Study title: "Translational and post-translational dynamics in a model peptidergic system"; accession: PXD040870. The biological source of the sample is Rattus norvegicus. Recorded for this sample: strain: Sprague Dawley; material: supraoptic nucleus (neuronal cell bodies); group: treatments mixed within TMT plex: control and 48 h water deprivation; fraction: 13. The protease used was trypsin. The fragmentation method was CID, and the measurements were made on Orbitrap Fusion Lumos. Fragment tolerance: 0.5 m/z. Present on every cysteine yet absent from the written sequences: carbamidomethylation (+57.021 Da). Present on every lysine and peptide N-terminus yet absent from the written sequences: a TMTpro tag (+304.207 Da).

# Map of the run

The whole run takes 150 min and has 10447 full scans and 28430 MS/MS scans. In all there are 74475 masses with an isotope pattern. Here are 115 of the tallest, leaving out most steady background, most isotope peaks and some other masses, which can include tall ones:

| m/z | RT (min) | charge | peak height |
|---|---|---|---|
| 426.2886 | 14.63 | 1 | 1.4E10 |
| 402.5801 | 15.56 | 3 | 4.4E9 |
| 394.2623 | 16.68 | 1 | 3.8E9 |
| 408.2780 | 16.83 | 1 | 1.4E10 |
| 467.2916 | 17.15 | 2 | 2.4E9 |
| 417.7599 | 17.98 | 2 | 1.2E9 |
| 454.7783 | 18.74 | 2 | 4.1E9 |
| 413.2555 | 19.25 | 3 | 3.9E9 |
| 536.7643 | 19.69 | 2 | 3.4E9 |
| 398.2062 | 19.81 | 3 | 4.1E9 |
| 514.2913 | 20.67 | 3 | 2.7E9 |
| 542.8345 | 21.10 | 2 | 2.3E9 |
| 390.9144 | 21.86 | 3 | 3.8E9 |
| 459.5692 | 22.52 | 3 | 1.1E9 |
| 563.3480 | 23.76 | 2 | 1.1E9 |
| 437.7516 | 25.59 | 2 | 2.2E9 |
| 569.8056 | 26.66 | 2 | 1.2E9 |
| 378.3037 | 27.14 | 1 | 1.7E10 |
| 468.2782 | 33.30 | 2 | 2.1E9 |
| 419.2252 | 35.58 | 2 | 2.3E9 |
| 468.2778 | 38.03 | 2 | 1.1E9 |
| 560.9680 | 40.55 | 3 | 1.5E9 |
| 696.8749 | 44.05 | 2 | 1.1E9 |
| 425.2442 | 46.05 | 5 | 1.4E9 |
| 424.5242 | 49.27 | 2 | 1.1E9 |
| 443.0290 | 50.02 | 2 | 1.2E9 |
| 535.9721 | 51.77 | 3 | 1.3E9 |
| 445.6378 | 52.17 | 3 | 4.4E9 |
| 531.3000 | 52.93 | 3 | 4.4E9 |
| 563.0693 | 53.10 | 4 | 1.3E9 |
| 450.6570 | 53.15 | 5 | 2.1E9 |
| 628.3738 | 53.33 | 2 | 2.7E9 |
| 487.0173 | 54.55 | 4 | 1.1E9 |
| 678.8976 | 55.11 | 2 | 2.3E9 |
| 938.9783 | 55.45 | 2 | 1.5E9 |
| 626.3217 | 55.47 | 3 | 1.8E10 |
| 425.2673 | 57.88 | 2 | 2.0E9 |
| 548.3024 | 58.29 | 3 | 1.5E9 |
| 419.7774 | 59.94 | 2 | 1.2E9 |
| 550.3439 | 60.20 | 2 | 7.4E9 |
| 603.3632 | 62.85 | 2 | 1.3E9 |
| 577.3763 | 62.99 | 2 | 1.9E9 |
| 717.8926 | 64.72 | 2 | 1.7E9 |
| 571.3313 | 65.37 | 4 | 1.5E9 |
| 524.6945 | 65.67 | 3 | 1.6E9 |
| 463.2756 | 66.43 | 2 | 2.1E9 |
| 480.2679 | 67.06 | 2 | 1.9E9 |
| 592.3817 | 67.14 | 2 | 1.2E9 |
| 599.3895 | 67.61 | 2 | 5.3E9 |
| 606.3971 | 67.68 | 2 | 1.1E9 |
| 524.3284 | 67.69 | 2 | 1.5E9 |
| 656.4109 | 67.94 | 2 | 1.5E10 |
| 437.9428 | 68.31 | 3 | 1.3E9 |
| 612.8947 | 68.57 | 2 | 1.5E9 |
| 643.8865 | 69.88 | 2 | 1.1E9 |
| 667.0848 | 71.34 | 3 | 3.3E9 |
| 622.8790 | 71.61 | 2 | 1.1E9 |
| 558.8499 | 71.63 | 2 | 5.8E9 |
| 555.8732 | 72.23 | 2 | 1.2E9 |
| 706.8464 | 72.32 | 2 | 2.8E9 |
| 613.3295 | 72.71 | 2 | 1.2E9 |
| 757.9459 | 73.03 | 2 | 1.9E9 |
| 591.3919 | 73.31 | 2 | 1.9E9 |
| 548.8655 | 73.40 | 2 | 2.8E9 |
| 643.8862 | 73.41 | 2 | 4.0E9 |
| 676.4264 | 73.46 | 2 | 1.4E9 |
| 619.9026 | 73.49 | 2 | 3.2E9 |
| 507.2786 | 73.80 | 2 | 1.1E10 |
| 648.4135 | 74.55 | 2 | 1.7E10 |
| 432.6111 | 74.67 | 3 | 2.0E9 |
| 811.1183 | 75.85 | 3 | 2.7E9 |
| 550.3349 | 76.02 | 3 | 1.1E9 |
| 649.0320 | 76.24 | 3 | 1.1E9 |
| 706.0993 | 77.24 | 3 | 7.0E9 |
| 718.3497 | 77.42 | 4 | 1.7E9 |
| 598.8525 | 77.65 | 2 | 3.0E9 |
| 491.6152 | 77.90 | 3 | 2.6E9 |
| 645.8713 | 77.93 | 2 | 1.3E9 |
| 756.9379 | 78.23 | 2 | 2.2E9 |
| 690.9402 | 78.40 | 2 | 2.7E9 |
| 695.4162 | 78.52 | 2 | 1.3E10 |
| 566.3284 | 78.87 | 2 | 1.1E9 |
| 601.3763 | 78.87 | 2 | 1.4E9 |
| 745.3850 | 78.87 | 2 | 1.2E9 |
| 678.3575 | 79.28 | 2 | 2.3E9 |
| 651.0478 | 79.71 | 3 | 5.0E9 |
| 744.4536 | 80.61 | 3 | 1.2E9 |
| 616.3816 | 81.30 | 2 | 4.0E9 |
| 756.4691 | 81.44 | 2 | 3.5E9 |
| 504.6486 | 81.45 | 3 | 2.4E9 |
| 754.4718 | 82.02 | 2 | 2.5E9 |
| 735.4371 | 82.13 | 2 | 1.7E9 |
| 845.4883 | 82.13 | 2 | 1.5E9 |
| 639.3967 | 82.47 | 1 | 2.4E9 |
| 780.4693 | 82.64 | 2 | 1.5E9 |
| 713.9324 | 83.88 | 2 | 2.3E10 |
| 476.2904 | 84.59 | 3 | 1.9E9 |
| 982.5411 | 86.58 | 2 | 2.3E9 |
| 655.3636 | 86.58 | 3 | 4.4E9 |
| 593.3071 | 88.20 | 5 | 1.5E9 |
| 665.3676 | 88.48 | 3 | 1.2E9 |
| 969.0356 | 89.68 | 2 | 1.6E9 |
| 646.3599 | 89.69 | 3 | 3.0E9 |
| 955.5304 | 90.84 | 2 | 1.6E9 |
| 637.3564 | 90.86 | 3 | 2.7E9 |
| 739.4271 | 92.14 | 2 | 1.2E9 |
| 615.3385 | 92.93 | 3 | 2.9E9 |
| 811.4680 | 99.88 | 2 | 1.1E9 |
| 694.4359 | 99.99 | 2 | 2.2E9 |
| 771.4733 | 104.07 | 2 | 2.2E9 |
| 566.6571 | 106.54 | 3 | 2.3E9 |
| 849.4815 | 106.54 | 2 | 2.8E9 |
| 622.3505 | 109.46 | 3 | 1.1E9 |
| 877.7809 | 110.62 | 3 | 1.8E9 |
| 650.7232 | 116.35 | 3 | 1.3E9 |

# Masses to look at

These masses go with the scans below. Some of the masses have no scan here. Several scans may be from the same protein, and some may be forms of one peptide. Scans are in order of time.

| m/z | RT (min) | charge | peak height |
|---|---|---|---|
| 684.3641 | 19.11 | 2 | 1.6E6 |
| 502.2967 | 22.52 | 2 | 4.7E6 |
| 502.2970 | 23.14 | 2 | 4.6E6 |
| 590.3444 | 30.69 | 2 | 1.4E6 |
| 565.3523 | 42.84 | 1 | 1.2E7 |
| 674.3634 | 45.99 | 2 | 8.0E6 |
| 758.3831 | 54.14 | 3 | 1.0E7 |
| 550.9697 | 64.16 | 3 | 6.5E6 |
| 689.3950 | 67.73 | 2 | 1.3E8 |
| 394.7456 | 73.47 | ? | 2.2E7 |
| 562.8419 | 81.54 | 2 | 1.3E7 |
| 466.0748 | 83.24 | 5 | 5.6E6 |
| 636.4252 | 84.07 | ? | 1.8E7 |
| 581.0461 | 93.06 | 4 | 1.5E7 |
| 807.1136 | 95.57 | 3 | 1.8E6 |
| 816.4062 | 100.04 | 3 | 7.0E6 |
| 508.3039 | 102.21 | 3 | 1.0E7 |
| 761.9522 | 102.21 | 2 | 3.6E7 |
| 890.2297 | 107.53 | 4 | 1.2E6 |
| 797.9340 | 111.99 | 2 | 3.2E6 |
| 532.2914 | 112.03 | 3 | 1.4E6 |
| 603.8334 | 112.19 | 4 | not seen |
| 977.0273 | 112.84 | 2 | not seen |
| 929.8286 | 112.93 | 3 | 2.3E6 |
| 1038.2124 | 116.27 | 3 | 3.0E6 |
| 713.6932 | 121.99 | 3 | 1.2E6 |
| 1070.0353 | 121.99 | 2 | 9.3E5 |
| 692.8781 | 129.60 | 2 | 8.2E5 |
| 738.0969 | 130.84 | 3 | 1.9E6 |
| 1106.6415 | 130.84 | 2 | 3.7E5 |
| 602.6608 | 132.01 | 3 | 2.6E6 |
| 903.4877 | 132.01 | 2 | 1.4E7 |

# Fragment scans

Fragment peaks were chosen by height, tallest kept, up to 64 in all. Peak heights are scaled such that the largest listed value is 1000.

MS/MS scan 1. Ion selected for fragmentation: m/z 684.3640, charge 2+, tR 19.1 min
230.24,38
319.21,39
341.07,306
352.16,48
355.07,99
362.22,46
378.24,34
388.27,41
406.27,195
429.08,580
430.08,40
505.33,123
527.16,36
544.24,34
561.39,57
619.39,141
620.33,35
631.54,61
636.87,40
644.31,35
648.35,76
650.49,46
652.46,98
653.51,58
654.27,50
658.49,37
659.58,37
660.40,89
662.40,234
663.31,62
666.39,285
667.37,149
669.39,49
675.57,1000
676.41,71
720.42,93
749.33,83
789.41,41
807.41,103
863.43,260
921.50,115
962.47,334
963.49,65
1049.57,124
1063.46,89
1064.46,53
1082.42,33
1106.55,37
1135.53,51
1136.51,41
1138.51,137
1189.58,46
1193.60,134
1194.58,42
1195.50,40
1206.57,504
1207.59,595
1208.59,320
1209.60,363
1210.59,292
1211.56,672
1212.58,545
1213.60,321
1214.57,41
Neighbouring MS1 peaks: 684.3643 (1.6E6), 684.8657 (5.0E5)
Interpretation: TVNTSNQGSR (0.99)
Peak annotations:
- 319.21: y3+
- 378.24: a1+
- 406.27: b1+
- 505.33: b2+
- 544.24: y5-NH3+
- 561.39: y5+
- 619.39: b3+
- 620.33: b3+ isotope
- 648.35: y6+
- 675.57: parent-H2O++
- 720.42: b4+
- 749.33: y7+
- 789.41: b5-H2O+
- 807.41: b5+
- 863.43: y8+
- 921.50: b6+
- 962.47: y9+
- 963.49: y9+ isotope
- 1049.57: b7+
- 1106.55: b8+
- 1193.60: b9+
- 1194.58: b9+ isotope

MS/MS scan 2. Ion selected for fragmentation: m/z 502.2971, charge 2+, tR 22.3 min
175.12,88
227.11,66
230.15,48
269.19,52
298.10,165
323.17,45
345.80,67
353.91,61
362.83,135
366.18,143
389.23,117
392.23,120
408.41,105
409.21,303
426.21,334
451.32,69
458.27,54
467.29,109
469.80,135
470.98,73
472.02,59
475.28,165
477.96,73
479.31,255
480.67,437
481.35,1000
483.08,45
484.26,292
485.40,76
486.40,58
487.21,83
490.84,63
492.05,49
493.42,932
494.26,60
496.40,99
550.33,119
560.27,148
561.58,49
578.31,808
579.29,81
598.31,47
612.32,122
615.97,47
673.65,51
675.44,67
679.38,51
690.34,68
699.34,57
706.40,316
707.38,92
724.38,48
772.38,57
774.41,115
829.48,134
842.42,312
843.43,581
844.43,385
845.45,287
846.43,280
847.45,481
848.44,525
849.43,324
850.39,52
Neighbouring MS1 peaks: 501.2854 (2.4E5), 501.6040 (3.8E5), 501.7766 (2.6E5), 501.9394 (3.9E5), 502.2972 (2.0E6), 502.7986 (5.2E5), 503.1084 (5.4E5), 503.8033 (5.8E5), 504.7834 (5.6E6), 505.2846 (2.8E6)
Interpretation: SSVPPGR (0.98)
Peak annotations:
- 175.12: y1+
- 392.23: b1+
- 426.21: y4+
- 451.32: a2+
- 479.31: b2+
- 493.42: parent-H2O++
- 550.33: a3+
- 560.27: b3-H2O+
- 578.31: b3+
- 579.29: b3+ isotope
- 612.32: y6+
- 675.44: b4+
- 772.38: b5+
- 829.48: b6+

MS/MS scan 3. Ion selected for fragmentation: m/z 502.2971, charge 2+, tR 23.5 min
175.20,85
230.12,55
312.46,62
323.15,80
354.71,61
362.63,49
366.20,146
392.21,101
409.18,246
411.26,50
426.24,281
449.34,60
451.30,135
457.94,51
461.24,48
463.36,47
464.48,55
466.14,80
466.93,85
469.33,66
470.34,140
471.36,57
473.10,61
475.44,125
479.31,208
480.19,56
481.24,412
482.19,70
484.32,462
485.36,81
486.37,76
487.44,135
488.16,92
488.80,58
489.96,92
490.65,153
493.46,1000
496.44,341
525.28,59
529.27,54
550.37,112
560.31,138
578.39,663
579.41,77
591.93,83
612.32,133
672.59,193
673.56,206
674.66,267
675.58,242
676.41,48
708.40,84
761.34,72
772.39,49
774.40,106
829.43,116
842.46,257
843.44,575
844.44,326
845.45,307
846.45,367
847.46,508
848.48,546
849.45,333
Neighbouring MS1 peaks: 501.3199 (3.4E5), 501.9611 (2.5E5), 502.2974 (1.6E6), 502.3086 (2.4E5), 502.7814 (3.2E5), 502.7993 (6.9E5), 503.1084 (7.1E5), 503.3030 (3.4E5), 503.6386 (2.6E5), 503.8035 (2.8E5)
The same precursor as scan 2. Shared peaks include scan 2's b1+, b2+, b3+, b5+, b6+, y1+, y4+ and y6+.
Interpretation: SSVPPGR (0.99)
Peak annotations:
- 175.20: y1+
- 392.21: b1+
- 409.18: y4-NH3+
- 426.24: y4+
- 451.30: a2+
- 461.24: b2-H2O+
- 479.31: b2+
- 480.19: b2+ isotope
- 493.46: parent-H2O++
- 525.28: y5+
- 550.37: a3+
- 560.31: b3-H2O+
- 578.39: b3+
- 579.41: b3+ isotope
- 612.32: y6+
- 772.39: b5+
- 829.43: b6+

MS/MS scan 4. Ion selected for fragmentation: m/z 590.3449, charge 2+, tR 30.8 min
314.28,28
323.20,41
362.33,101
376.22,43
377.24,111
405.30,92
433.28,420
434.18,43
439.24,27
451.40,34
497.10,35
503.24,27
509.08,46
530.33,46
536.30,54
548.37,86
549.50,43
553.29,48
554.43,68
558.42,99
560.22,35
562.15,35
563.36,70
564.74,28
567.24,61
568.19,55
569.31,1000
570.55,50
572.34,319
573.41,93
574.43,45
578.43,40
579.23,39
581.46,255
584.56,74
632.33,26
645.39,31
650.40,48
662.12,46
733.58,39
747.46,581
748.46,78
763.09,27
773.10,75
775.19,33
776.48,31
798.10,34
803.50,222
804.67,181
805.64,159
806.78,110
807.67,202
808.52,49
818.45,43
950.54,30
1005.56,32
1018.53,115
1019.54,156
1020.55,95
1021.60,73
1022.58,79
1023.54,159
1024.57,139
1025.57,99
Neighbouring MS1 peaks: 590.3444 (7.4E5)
Interpretation: GAPPPPPSR (0.98)
Peak annotations:
- 362.33: b1+
- 405.30: a2+
- 433.28: b2+
- 434.18: b2+ isotope
- 439.24: y4-NH3+
- 530.33: b3+
- 536.30: y5-NH3+
- 553.29: y5+
- 581.46: parent-H2O++
- 632.33: y6-H2O+
- 650.40: y6+
- 747.46: y7+
- 748.46: y7+ isotope
- 803.50: b6-H2O+
- 818.45: y8+
- 1005.56: b8+

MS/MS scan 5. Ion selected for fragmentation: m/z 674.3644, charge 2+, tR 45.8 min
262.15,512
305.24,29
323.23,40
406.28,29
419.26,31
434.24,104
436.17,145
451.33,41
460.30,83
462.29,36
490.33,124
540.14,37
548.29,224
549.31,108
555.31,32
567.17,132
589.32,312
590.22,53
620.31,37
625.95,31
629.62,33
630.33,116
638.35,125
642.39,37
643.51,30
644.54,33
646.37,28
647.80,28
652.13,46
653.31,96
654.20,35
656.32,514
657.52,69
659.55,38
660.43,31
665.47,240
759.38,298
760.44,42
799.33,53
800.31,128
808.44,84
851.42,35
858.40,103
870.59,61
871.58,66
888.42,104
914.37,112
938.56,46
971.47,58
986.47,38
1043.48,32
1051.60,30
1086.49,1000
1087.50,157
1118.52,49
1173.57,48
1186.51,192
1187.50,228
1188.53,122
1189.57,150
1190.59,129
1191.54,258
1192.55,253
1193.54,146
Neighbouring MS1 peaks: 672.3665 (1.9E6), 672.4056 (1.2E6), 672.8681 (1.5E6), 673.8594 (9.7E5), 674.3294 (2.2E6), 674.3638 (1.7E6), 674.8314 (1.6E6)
Interpretation: GGAPGDELATR (0.99)
Peak annotations:
- 419.26: b2+
- 460.30: y4+
- 462.29: a3+
- 490.33: b3+
- 589.32: y5+
- 590.22: y5+ isotope
- 644.54: b5+
- 665.47: parent-H2O++
- 759.38: b6+
- 760.44: b6+ isotope
- 858.40: y8+
- 888.42: b7+
- 986.47: y10+
- 1173.57: b10+

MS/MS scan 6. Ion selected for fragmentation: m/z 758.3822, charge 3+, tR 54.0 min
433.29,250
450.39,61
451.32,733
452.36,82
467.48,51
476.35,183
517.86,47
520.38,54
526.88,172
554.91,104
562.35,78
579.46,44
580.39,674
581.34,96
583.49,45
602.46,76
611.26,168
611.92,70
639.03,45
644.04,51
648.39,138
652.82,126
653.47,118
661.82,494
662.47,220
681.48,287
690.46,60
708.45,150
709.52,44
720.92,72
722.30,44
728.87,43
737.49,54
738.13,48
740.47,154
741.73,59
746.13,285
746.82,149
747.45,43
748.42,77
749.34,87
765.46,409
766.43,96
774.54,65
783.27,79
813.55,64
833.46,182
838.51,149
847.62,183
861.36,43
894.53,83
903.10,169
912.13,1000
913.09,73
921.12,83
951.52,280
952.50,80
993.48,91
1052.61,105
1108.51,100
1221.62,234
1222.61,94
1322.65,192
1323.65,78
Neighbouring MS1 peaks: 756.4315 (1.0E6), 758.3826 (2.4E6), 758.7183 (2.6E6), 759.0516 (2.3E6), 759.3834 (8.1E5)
Interpretation: QSQGQCDLTGEGQEK (0.99)
Peak annotations:
- 433.29: b1+
- 451.32: y1+
- 452.36: y1+ isotope
- 476.35: y6++
- 517.86: y7-H2O++
- 520.38: b2+
- 526.88: y7++
- 554.91: b7++
- 562.35: y2-H2O+
- 580.39: y2+
- 581.34: y2+ isotope
- 583.49: y8++
- 602.46: b8-H2O++
- 611.26: b8++
- 648.39: b3+
- 652.82: b9-H2O++
- 661.82: b9++
- 681.48: b10-H2O++
- 708.45: y3+
- 709.52: y3+ isotope
- 720.92: y10++
- 747.45: y4-H2O+
- 748.42: y4-NH3+
- 765.46: y4+
- 766.43: y4+ isotope
- 774.54: b12-H2O++
- 813.55: y12++
- 833.46: b5+
- 838.51: b13-H2O++
- 847.62: b13++
- 894.53: y5+
- 903.10: b14-H2O++
- 912.13: b14++
- 921.12: y14++
- 951.52: y6+
- 952.50: y6+ isotope
- 993.48: b6+
- 1052.61: y7+
- 1108.51: b7+
- 1221.62: b8+
- 1222.61: b8+ isotope
- 1322.65: b9+
- 1323.65: b9+ isotope

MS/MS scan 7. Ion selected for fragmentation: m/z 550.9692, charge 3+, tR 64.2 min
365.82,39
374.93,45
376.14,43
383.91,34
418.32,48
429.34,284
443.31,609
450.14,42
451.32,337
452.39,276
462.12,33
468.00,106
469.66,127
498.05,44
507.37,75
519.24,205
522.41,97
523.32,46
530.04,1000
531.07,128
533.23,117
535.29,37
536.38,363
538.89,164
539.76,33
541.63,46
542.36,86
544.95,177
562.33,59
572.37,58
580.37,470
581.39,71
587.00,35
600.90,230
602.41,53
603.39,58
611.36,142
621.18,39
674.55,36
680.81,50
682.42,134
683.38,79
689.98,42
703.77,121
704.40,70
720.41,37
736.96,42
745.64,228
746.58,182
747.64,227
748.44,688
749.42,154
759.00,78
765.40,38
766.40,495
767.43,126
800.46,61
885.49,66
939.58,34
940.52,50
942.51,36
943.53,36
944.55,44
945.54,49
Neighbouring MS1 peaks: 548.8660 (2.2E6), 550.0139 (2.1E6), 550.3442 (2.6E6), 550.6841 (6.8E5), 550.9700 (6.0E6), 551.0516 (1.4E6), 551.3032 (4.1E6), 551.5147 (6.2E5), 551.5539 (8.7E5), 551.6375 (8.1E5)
Interpretation: SMGPAHWEK (0.98)
Peak annotations:
- 443.31: b6++
- 451.32: y1+
- 536.38: b7++ or y6++
- 544.95: parent-H2O+++
- 580.37: y2+
- 581.39: y2+ isotope
- 600.90: b8++
- 748.44: b5+
- 766.40: y3+
- 767.43: y3+ isotope
- 885.49: b6+

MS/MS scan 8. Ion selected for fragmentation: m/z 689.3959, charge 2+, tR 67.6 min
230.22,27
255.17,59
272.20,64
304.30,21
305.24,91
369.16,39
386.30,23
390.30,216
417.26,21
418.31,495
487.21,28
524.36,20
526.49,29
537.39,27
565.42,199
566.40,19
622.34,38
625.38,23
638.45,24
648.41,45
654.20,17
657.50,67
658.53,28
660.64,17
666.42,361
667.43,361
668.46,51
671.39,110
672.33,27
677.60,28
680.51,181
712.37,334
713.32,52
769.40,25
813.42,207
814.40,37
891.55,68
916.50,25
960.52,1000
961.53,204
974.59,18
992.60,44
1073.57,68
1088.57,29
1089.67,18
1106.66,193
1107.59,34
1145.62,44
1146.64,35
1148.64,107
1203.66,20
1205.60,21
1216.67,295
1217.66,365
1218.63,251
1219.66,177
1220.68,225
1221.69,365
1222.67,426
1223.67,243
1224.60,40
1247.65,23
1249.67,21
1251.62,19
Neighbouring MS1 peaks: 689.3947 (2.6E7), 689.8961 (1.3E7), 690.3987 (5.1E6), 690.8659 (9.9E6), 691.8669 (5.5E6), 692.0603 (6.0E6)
Interpretation: IFTPQTNPR (0.99)
Peak annotations:
- 255.17: y2-NH3+
- 272.20: y2+
- 369.16: y3-NH3+
- 386.30: y3+
- 390.30: a1+
- 418.31: b1+
- 487.21: y4+
- 537.39: a2+
- 565.42: b2+
- 566.40: b2+ isotope
- 638.45: a3+
- 648.41: b3-H2O+
- 666.42: b3+
- 680.51: parent-H2O++
- 712.37: y6+
- 713.32: y6+ isotope
- 813.42: y7+
- 814.40: y7+ isotope
- 891.55: b5+
- 960.52: y8+
- 961.53: y8+ isotope
- 974.59: b6-H2O+
- 992.60: b6+
- 1088.57: b7-H2O+
- 1106.66: b7+
- 1107.59: b7+ isotope
- 1203.66: b8+

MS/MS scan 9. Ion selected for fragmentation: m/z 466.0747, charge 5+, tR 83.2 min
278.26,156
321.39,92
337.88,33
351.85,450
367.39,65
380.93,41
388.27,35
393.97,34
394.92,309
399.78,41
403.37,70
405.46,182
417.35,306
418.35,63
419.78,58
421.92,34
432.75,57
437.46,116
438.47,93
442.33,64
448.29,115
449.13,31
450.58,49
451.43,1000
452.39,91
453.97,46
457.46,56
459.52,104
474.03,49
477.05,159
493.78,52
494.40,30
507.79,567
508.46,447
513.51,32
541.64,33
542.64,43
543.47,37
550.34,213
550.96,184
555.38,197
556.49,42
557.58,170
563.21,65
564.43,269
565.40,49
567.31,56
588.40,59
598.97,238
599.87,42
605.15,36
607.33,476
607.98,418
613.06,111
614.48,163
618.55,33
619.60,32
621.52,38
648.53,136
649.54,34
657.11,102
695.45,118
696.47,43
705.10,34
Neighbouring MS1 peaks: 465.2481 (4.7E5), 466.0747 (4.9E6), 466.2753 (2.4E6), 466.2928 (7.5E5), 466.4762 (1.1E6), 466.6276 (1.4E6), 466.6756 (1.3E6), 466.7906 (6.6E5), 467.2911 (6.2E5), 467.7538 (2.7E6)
Interpretation: HAQFLLVNFNHIHK (0.99)
Peak annotations:
- 321.39: b3++
- 394.92: b4++
- 405.46: y7+++
- 442.33: b1+
- 451.43: y1+ or b5++
- 477.05: y5++
- 507.79: b6++
- 550.34: y6++
- 557.58: b7++
- 588.40: y2+
- 607.33: y7++
- 614.48: b8++
- 657.11: y8++

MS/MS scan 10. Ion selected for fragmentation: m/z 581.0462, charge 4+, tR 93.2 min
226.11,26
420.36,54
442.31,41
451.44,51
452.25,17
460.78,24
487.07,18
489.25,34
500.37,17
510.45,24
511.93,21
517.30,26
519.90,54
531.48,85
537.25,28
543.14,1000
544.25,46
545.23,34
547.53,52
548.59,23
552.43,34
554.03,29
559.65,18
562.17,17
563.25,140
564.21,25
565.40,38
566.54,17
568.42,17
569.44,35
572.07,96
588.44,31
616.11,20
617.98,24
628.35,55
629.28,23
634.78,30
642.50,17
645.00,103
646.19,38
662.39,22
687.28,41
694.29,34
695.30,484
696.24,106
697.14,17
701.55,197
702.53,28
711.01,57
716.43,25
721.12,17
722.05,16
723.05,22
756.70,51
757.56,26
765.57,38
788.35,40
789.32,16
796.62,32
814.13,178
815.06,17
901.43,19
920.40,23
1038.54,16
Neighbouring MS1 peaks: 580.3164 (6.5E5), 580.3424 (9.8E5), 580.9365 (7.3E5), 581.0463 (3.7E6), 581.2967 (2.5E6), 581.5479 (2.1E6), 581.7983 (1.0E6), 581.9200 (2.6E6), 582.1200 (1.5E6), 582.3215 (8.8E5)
Interpretation: DCDPQLLHHLCWGPLR (0.99)
Peak annotations:
- 420.36: b1+
- 442.31: y4+
- 519.90: y8++
- 543.14: y13+++
- 563.25: b2-NH3+
- 564.21: b2-NH3+ isotope
- 588.44: y9++
- 628.35: y5+
- 629.28: y5+ isotope
- 645.00: y10++
- 695.30: b3+
- 696.24: b3+ isotope
- 701.55: y11++
- 765.57: y12++
- 788.35: y6+
- 789.32: y6+ isotope
- 814.13: y13++
- 920.40: b5+
- 1038.54: y8+

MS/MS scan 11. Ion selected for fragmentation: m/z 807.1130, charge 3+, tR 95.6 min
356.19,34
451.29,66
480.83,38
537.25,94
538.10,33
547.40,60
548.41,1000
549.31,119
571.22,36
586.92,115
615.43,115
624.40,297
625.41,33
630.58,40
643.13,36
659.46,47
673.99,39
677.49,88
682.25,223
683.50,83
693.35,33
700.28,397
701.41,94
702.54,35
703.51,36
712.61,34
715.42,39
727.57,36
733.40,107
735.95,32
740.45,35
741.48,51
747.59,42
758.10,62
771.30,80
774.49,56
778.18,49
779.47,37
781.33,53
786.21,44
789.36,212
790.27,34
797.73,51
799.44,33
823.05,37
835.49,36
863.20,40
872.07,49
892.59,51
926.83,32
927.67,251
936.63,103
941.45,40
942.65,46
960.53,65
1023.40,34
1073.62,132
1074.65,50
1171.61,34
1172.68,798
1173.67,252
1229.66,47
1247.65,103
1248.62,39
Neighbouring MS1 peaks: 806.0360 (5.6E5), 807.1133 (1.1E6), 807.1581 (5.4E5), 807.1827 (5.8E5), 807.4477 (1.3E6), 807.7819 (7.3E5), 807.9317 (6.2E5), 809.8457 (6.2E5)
Interpretation: QLIDEGIVPEEGGTEPK (0.99)
Peak annotations:
- 451.29: y1+
- 537.25: b7++
- 548.41: y2+
- 549.31: y2+ isotope
- 586.92: b8++
- 615.43: y9-H2O++
- 624.40: y9++
- 659.46: b3+
- 673.99: y10++
- 677.49: y3+
- 700.28: b10++
- 774.49: b4+
- 835.49: y5+
- 892.59: y6+
- 927.67: b15-H2O++
- 936.63: b15++
- 960.53: b6+
- 1073.62: b7+
- 1074.65: b7+ isotope
- 1172.68: b8+
- 1173.67: b8+ isotope
- 1229.66: y9-H2O+
- 1247.65: y9+
- 1248.62: y9+ isotope

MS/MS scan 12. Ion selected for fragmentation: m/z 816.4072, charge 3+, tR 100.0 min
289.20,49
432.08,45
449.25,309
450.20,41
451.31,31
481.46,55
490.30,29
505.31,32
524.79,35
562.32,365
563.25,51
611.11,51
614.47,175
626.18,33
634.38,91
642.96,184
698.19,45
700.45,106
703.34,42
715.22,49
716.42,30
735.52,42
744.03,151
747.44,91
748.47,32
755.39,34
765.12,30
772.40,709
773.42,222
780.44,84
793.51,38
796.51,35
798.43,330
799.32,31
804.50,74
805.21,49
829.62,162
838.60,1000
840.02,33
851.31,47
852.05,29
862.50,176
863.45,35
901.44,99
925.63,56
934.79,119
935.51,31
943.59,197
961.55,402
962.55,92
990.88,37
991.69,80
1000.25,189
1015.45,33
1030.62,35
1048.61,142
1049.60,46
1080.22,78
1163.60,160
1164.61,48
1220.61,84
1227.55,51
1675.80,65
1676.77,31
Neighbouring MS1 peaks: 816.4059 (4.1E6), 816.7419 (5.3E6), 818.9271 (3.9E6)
Interpretation: SIELDVSDGPDNEPILCNR (0.99)
Peak annotations:
- 289.20: y2+
- 449.25: y3+
- 450.20: y3+ isotope
- 505.31: b2+
- 562.32: y4+
- 563.25: y4+ isotope
- 614.47: y10++
- 634.38: b3+
- 642.96: y11++
- 700.45: y12++
- 744.03: y13++
- 747.44: b4+
- 748.47: b4+ isotope
- 755.39: y6-NH3+
- 772.40: y6+
- 773.42: y6+ isotope
- 793.51: y14++
- 829.62: b13-H2O++
- 838.60: b13++
- 862.50: b5+
- 863.45: b5+ isotope
- 901.44: y7+
- 943.59: b15++ or b6-H2O+
- 961.55: b6+
- 962.55: b6+ isotope
- 1000.25: b16++
- 1015.45: y8+
- 1030.62: b7-H2O+
- 1048.61: b7+
- 1049.60: b7+ isotope
- 1080.22: b17++
- 1163.60: b8+
- 1164.61: b8+ isotope
- 1220.61: b9+
- 1227.55: y10+
- 1675.80: b13+
- 1676.77: b13+ isotope

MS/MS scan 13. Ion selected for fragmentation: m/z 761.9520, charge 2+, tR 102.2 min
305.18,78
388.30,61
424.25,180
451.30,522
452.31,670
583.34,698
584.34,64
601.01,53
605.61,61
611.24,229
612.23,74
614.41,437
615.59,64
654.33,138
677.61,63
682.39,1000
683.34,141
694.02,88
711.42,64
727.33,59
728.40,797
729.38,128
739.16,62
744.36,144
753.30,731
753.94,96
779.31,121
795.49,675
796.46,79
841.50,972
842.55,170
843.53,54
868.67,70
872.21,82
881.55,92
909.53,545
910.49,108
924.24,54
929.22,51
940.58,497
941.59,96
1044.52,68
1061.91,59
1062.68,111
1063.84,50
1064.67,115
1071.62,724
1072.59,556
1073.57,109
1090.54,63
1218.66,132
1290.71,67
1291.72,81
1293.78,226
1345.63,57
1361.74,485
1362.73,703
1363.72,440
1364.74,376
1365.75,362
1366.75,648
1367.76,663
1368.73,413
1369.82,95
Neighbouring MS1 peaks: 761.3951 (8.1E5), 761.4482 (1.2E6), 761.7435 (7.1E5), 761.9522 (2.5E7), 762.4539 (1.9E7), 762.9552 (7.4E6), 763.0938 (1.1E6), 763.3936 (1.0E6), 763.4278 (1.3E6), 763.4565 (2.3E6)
Interpretation: FMVLNYK (0.99)
Peak annotations:
- 424.25: a1+
- 451.30: y1+
- 452.31: b1+
- 583.34: b2+
- 584.34: b2+ isotope
- 614.41: y2+
- 615.59: y2+ isotope
- 654.33: a3+
- 682.39: b3+
- 683.34: b3+ isotope
- 711.42: y3-NH3+
- 728.40: y3+
- 729.38: y3+ isotope
- 753.30: parent-H2O++
- 795.49: b4+
- 796.46: b4+ isotope
- 841.50: y4+
- 842.55: y4+ isotope
- 881.55: a5+
- 909.53: b5+
- 910.49: b5+ isotope
- 940.58: y5+
- 941.59: y5+ isotope
- 1044.52: a6+
- 1071.62: y6+

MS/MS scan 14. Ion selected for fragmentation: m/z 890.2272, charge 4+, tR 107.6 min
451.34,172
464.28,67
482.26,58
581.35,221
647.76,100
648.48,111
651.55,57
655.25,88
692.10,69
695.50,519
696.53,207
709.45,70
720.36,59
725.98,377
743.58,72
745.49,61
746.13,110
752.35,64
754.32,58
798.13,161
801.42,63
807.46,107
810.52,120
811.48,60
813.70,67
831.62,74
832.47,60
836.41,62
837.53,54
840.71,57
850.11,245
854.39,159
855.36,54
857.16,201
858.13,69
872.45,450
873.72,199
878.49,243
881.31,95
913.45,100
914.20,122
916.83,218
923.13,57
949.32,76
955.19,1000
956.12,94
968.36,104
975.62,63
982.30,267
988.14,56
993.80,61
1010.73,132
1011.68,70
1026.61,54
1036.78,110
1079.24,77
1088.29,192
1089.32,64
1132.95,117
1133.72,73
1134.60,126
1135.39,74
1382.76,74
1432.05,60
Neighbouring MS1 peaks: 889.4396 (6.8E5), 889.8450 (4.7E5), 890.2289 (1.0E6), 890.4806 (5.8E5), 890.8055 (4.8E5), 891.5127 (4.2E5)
Interpretation: FEDAFHSYPEVMENIKRAGFQK via the M+2 peak (0.25) or AASASASDPAGPSYAAATLQASSAASSASPVPK via the M+2 peak (0.10)
Peak annotations (best match):
- 451.34: y1+
- 581.35: b2+
- 651.55: b8++
- 709.45: y3-NH3+
- 854.39: y5+
- 855.36: y5+ isotope
- 1010.73: y6+
- 1011.68: y6+ isotope

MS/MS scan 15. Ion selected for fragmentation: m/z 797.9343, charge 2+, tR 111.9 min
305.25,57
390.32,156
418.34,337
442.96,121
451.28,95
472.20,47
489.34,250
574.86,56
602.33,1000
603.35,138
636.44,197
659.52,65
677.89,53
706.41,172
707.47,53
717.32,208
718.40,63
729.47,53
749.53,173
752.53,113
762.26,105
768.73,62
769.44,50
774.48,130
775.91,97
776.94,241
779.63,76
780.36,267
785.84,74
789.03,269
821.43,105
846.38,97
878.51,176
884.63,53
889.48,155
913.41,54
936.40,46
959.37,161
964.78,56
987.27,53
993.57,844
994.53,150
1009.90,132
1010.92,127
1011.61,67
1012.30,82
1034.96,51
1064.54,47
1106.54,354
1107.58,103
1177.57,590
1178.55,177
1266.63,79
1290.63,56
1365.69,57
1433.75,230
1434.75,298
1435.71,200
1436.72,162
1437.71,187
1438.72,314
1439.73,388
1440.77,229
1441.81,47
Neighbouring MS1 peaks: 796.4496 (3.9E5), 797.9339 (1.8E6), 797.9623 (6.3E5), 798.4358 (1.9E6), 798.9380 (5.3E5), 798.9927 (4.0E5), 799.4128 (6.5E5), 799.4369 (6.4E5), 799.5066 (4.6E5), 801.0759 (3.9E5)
Interpretation: LAFIEDLCGPR (0.99)
Peak annotations:
- 390.32: a1+
- 418.34: b1+
- 472.20: y4-NH3+
- 489.34: b2+
- 602.33: y5+
- 603.35: y5+ isotope
- 636.44: b3+
- 717.32: y6+
- 718.40: y6+ isotope
- 749.53: b4+
- 789.03: parent-H2O++
- 846.38: y7+
- 878.51: b5+
- 959.37: y8+
- 993.57: b6+
- 994.53: b6+ isotope
- 1106.54: y9+
- 1107.58: y9+ isotope
- 1177.57: y10+
- 1178.55: y10+ isotope
- 1266.63: b8+

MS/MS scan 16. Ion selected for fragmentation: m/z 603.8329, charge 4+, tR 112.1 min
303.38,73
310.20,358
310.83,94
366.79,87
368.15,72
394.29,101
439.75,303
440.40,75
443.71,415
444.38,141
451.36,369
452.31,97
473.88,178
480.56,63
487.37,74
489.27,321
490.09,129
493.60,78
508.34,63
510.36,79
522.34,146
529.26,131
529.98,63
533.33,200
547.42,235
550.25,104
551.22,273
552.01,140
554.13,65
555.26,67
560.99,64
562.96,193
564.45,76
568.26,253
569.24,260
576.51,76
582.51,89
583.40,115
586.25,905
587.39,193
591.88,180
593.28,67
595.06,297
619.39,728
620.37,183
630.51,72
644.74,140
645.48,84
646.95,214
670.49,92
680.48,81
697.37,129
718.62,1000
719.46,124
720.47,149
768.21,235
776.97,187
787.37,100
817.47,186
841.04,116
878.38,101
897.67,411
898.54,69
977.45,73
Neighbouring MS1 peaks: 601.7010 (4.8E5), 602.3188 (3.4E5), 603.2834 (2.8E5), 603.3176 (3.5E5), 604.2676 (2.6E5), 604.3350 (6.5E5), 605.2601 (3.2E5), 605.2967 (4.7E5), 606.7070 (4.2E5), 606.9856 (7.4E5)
Interpretation: PSDNCVFSVELQLPAK (0.99)
Peak annotations:
- 310.20: y3++
- 366.79: y4++
- 439.75: b5++
- 451.36: y1+
- 452.31: y1+ isotope
- 487.37: y6++
- 489.27: b2+
- 490.09: b2+ isotope
- 522.34: y2+
- 586.25: b3-H2O+
- 587.39: b3-H2O+ isotope
- 619.39: y3+
- 620.37: y3+ isotope
- 646.95: b9-H2O++
- 718.62: y10++
- 720.47: b10++
- 776.97: b11++
- 841.04: b12++
- 878.38: b5+
- 897.67: b13++
- 977.45: b6+

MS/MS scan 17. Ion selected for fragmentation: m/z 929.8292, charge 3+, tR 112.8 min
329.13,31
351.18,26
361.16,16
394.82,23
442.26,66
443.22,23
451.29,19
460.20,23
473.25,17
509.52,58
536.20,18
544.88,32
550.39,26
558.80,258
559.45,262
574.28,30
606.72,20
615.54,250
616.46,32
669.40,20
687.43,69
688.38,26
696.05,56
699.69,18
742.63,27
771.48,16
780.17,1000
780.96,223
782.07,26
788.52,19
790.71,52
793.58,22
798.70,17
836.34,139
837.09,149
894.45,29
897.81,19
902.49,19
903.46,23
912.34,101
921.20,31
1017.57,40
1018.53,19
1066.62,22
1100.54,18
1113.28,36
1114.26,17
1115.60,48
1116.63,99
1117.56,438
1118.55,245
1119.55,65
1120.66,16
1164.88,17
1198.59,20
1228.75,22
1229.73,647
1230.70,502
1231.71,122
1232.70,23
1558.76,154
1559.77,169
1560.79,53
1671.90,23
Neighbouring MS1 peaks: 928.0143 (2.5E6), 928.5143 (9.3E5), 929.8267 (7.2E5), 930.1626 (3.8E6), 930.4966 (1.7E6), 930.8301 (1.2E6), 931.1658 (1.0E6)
Interpretation: PATITDNVIPACLPSPNYVVADR (0.99)
Peak annotations:
- 361.16: y3+
- 442.26: y4-H2O+
- 460.20: y4+
- 558.80: b8++
- 559.45: y5+ or y10++
- 574.28: b3+
- 615.54: b9++ or y11++
- 687.43: b4+
- 688.38: b4+ isotope
- 696.05: y12++
- 780.17: y14++
- 788.52: b5+
- 836.34: y7+ or y15++
- 903.46: b6+
- 1017.57: b7+
- 1018.53: b7+ isotope
- 1116.63: b8+
- 1117.56: y10+
- 1118.55: y10+ isotope
- 1229.73: b9+
- 1558.76: y14+
- 1559.77: y14+ isotope
- 1671.90: y15+

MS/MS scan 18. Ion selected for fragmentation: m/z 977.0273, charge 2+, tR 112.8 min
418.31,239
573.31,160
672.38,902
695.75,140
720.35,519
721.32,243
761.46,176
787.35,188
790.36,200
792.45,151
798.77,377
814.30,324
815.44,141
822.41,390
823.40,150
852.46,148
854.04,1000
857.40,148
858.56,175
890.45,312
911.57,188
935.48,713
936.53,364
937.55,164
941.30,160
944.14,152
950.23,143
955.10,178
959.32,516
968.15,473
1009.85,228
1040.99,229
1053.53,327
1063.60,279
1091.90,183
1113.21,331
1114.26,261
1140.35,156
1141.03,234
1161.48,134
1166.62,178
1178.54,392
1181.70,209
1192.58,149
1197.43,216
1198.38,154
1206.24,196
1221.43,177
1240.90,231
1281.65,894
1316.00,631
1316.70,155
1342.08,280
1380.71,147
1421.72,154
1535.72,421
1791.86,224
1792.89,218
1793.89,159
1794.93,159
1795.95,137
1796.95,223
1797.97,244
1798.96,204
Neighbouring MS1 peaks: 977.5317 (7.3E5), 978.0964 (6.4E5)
Interpretation: INTQEYLDVLGRPM (0.99)
Peak annotations:
- 418.31: b1+
- 573.31: y5+
- 672.38: y6+
- 761.46: b4+
- 787.35: y7+
- 854.04: b12++
- 890.45: b5+
- 968.15: parent-H2O++
- 1053.53: b6+
- 1063.60: y9+
- 1166.62: b7+
- 1192.58: y10+
- 1281.65: b8+
- 1380.71: b9+
- 1421.72: y12+
- 1535.72: y13+

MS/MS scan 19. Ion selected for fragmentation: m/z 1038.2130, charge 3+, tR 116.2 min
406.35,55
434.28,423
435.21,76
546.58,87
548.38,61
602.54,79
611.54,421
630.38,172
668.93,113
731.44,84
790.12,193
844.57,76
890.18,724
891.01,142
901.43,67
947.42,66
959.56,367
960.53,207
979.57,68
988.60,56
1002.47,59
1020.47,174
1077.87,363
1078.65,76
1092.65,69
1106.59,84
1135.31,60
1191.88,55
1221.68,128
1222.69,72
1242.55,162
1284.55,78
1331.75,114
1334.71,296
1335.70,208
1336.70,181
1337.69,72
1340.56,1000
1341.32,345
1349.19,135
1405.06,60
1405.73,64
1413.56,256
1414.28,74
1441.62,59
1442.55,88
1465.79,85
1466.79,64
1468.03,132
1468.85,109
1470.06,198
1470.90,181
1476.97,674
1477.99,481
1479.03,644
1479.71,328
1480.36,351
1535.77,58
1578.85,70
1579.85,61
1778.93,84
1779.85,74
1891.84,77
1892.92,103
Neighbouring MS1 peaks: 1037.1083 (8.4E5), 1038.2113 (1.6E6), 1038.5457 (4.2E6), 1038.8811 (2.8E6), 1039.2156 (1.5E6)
Interpretation: EPVTLDFLDAELEDENKEEIR (0.99)
Peak annotations:
- 406.35: a1+
- 434.28: b1+
- 435.21: b1+ isotope
- 611.54: y7++
- 630.38: b3+
- 668.93: y8++
- 731.44: b4+
- 790.12: y10++
- 844.57: b5+
- 890.18: y12++
- 947.42: y13++
- 959.56: b6+
- 960.53: b6+ isotope
- 1077.87: y15++
- 1092.65: y6+
- 1106.59: b7+
- 1135.31: y16++
- 1191.88: y17++
- 1221.68: y7+
- 1222.69: y7+ isotope
- 1242.55: y18++
- 1334.71: b9+
- 1335.70: b9+ isotope
- 1336.70: y8+
- 1337.69: y8+ isotope
- 1340.56: y20++
- 1405.73: b10+
- 1413.56: b19++
- 1465.79: y9+
- 1466.79: y9+ isotope
- 1470.06: b20++
- 1578.85: y10+
- 1579.85: y10+ isotope
- 1778.93: y12+
- 1779.85: y12+ isotope
- 1891.84: b14+
- 1892.92: b14+ isotope

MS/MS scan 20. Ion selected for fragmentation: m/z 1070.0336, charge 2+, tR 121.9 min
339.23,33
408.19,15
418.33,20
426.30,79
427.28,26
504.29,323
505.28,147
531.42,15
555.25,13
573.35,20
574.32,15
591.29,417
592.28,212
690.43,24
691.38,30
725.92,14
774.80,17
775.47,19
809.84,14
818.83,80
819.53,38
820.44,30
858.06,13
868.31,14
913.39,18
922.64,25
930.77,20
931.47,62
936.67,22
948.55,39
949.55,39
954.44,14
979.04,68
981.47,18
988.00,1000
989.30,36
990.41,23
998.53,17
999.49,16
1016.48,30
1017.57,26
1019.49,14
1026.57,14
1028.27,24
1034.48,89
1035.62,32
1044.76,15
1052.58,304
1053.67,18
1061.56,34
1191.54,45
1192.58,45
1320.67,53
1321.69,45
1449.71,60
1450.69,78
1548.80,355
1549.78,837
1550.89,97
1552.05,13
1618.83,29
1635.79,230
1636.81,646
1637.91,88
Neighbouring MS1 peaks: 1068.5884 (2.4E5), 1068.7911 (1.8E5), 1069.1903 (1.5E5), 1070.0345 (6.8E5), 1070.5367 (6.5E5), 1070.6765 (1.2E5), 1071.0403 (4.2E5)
Interpretation: LLCEQNEEEVSPQLF (0.99)
Peak annotations:
- 418.33: b1+
- 504.29: y4+
- 505.28: y4+ isotope
- 531.42: b2+
- 591.29: y5+
- 592.28: y5+ isotope
- 690.43: y6+
- 691.38: b3+
- 819.53: y7+
- 820.44: b4+
- 1034.48: a6+
- 1320.67: b8+
- 1321.69: b8+ isotope
- 1449.71: b9+
- 1548.80: b10+
- 1618.83: b11-NH3+
- 1635.79: b11+

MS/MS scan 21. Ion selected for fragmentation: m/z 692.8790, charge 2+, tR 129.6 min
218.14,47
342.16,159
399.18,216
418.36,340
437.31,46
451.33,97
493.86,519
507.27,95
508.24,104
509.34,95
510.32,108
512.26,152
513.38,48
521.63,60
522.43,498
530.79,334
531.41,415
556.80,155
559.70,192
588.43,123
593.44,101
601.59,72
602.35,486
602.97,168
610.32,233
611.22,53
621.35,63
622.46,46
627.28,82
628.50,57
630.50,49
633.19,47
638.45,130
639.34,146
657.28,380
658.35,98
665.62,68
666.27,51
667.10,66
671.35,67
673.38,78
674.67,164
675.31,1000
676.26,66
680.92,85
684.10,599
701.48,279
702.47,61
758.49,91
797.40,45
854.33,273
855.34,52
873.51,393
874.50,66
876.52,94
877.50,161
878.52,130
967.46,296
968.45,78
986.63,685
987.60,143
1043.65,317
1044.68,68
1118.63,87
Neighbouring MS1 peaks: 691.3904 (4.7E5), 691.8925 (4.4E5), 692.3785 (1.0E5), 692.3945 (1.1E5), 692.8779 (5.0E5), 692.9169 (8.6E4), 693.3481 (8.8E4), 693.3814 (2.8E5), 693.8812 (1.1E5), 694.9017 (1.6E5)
Interpretation: ILGLGDLGCY (0.99)
Peak annotations:
- 342.16: y2+
- 399.18: y3+
- 418.36: b1+
- 512.26: y4+
- 531.41: b2+
- 588.43: b3+
- 627.28: y5+
- 666.27: y6-H2O+
- 684.10: parent-H2O++
- 701.48: b4+
- 702.47: b4+ isotope
- 758.49: b5+
- 797.40: y7+
- 854.33: y8+
- 855.34: y8+ isotope
- 873.51: b6+
- 874.50: b6+ isotope
- 967.46: y9+
- 968.45: y9+ isotope
- 986.63: b7+
- 987.60: b7+ isotope
- 1043.65: b8+
- 1044.68: b8+ isotope

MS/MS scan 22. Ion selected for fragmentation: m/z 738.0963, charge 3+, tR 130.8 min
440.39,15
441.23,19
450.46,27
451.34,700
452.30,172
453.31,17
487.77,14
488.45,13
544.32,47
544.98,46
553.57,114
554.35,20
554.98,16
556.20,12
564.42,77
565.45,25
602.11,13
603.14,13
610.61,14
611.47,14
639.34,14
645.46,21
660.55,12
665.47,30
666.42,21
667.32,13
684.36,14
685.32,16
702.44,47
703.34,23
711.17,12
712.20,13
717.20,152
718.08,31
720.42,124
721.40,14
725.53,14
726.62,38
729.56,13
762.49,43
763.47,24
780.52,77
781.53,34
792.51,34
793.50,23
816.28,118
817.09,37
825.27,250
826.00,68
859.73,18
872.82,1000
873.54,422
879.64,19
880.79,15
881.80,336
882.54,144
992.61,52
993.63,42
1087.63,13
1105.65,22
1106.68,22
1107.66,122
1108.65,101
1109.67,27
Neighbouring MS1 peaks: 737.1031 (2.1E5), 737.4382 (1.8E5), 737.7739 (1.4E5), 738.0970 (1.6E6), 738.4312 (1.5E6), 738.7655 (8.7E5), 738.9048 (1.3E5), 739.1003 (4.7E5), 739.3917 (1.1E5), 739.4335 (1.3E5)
Interpretation: LNLFSLDPDIDTLK (0.99)
Peak annotations:
- 451.34: y1+
- 452.30: y1+ isotope
- 553.57: y7++
- 564.42: y2+
- 565.45: y2+ isotope
- 645.46: b3+
- 665.47: y3+
- 717.20: b10++
- 762.49: y4-H2O+
- 780.52: y4+
- 781.53: y4+ isotope
- 792.51: b4+
- 825.27: b12++
- 872.82: b13-H2O++
- 881.80: b13++
- 992.61: b6+
- 993.63: b6+ isotope
- 1105.65: y7+
- 1107.66: b7+
- 1108.65: b7+ isotope

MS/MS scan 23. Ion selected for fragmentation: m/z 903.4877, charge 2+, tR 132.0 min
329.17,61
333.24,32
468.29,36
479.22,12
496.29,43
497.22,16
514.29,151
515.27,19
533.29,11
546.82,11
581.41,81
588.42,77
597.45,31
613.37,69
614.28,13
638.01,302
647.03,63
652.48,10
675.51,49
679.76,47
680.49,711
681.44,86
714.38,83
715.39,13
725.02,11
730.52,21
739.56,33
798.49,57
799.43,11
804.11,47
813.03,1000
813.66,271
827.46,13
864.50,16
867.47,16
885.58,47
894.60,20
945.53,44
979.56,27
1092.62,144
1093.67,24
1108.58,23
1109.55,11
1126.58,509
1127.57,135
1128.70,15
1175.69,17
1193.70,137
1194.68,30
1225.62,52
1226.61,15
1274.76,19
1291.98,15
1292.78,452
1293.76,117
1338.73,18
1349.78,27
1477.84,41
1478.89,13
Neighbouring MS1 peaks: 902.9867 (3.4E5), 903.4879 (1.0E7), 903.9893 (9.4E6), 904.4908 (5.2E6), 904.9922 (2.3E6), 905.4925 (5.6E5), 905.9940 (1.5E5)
Interpretation: YLVPSDLTVGQFY (0.99)
Peak annotations:
- 329.17: y2+
- 468.29: b1+
- 496.29: y4-H2O+
- 514.29: y4+
- 515.27: y4+ isotope
- 581.41: b2+
- 613.37: y5+
- 614.28: y5+ isotope
- 652.48: a3+
- 680.49: b3+
- 681.44: b3+ isotope
- 714.38: y6+
- 715.39: y6+ isotope
- 864.50: b5+
- 979.56: b6+
- 1092.62: b7+
- 1093.67: b7+ isotope
- 1108.58: y10-H2O+
- 1126.58: y10+
- 1127.57: y10+ isotope
- 1175.69: b8-H2O+
- 1193.70: b8+
- 1194.68: b8+ isotope
- 1225.62: y11+
- 1226.61: y11+ isotope
- 1274.76: b9-H2O+
- 1292.78: b9+
- 1293.76: b9+ isotope
- 1349.78: b10+
- 1477.84: b11+
- 1478.89: b11+ isotope

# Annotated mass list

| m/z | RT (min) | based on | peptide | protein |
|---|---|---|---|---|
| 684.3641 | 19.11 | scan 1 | TVNTSNQGSR | Dock10 |
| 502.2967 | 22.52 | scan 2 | SSVPPGR | Aoc3 |
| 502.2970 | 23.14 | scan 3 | SSVPPGR | Aoc3 |
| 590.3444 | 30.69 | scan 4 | GAPPPPPSR | Wasl |
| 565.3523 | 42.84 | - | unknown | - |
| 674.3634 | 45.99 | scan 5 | GGAPGDELATR | Git1 |
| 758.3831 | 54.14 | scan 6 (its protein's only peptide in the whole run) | QSQGQCDLTGEGQEK | Efl1 (rests on one peptide) |
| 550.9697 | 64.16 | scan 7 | SMGPAHWEK | Fam98a |
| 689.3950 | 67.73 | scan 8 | IFTPQTNPR | Plg |
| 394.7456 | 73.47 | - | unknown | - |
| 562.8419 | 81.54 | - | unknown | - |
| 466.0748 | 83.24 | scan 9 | HAQFLLVNFNHIHK | Pi4ka |
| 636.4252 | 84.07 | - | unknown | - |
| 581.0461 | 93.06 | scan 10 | DCDPQLLHHLCWGPLR | Pi4ka |
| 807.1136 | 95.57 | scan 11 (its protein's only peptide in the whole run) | QLIDEGIVPEEGGTEPK | Zc3hc1 (rests on one peptide) |
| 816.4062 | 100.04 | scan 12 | SIELDVSDGPDNEPILCNR | Plcl1 |
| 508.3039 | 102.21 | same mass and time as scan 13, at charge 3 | FMVLNYK | Ptgr2 |
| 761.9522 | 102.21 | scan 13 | FMVLNYK | Ptgr2 |
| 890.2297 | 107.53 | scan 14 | FEDAFHSYPEVMENIKRAGFQK via the M+2 peak (only a guess) | - |
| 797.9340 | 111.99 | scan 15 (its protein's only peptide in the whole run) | LAFIEDLCGPR | Ecm1 (rests on one peptide) |
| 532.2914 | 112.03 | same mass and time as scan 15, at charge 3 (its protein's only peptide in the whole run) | LAFIEDLCGPR | Ecm1 (rests on one peptide) |
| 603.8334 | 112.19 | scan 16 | PSDNCVFSVELQLPAK | Aoc3 |
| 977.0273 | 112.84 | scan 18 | INTQEYLDVLGRPM | Cacna2d2 (or a close relative) |
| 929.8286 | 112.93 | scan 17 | PATITDNVIPACLPSPNYVVADR | Plg |
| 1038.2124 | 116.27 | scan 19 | EPVTLDFLDAELEDENKEEIR | Cacna2d2 |
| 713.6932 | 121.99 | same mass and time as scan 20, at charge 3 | LLCEQNEEEVSPQLF | Kif2a |
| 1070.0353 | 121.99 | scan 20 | LLCEQNEEEVSPQLF | Kif2a |
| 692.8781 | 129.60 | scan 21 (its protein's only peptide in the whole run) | ILGLGDLGCY | Me3 (rests on one peptide) |
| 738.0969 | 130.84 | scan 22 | LNLFSLDPDIDTLK | Dock10 |
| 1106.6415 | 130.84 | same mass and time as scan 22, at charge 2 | LNLFSLDPDIDTLK | Dock10 |
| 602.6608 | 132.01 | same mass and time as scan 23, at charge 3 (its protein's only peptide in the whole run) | YLVPSDLTVGQFY | Gabarapl1 (or a close relative) (rests on one peptide) |
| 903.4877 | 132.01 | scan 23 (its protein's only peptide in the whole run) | YLVPSDLTVGQFY | Gabarapl1 (or a close relative) (rests on one peptide) |

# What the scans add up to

- Scans 1 and 22: 2 peptides of Dedicator of cytokinesis 10 (Dock10, A0ABK0KZN9). These scans cover residues 370-383 and 1241-1250 of its 2209 residues.
- Scans 2, 3 and 16: 2 peptides of Amine oxidase [copper-containing] 3 (Aoc3, O08590). These scans cover residues 91-106 and 304-310 of its 763 residues.
- Scans 8 and 17: 2 peptides of Plasminogen (Plg, Q01177). These scans cover residues 515-523 and 676-698 of its 812 residues.
- Scans 9 and 10: 2 peptides of Phosphatidylinositol 4-kinase alpha (Pi4ka, O08662). These scans cover residues 961-974 and 1199-1214 of its 2096 residues.
- Scans 18 and 19: 2 peptides of Voltage-dependent calcium channel subunit alpha-2/delta-2 (Cacna2d2, Q8CFG6). These scans cover residues 463-476 and 576-596 of its 1157 residues. 1 of the peptides could also come from a close relative.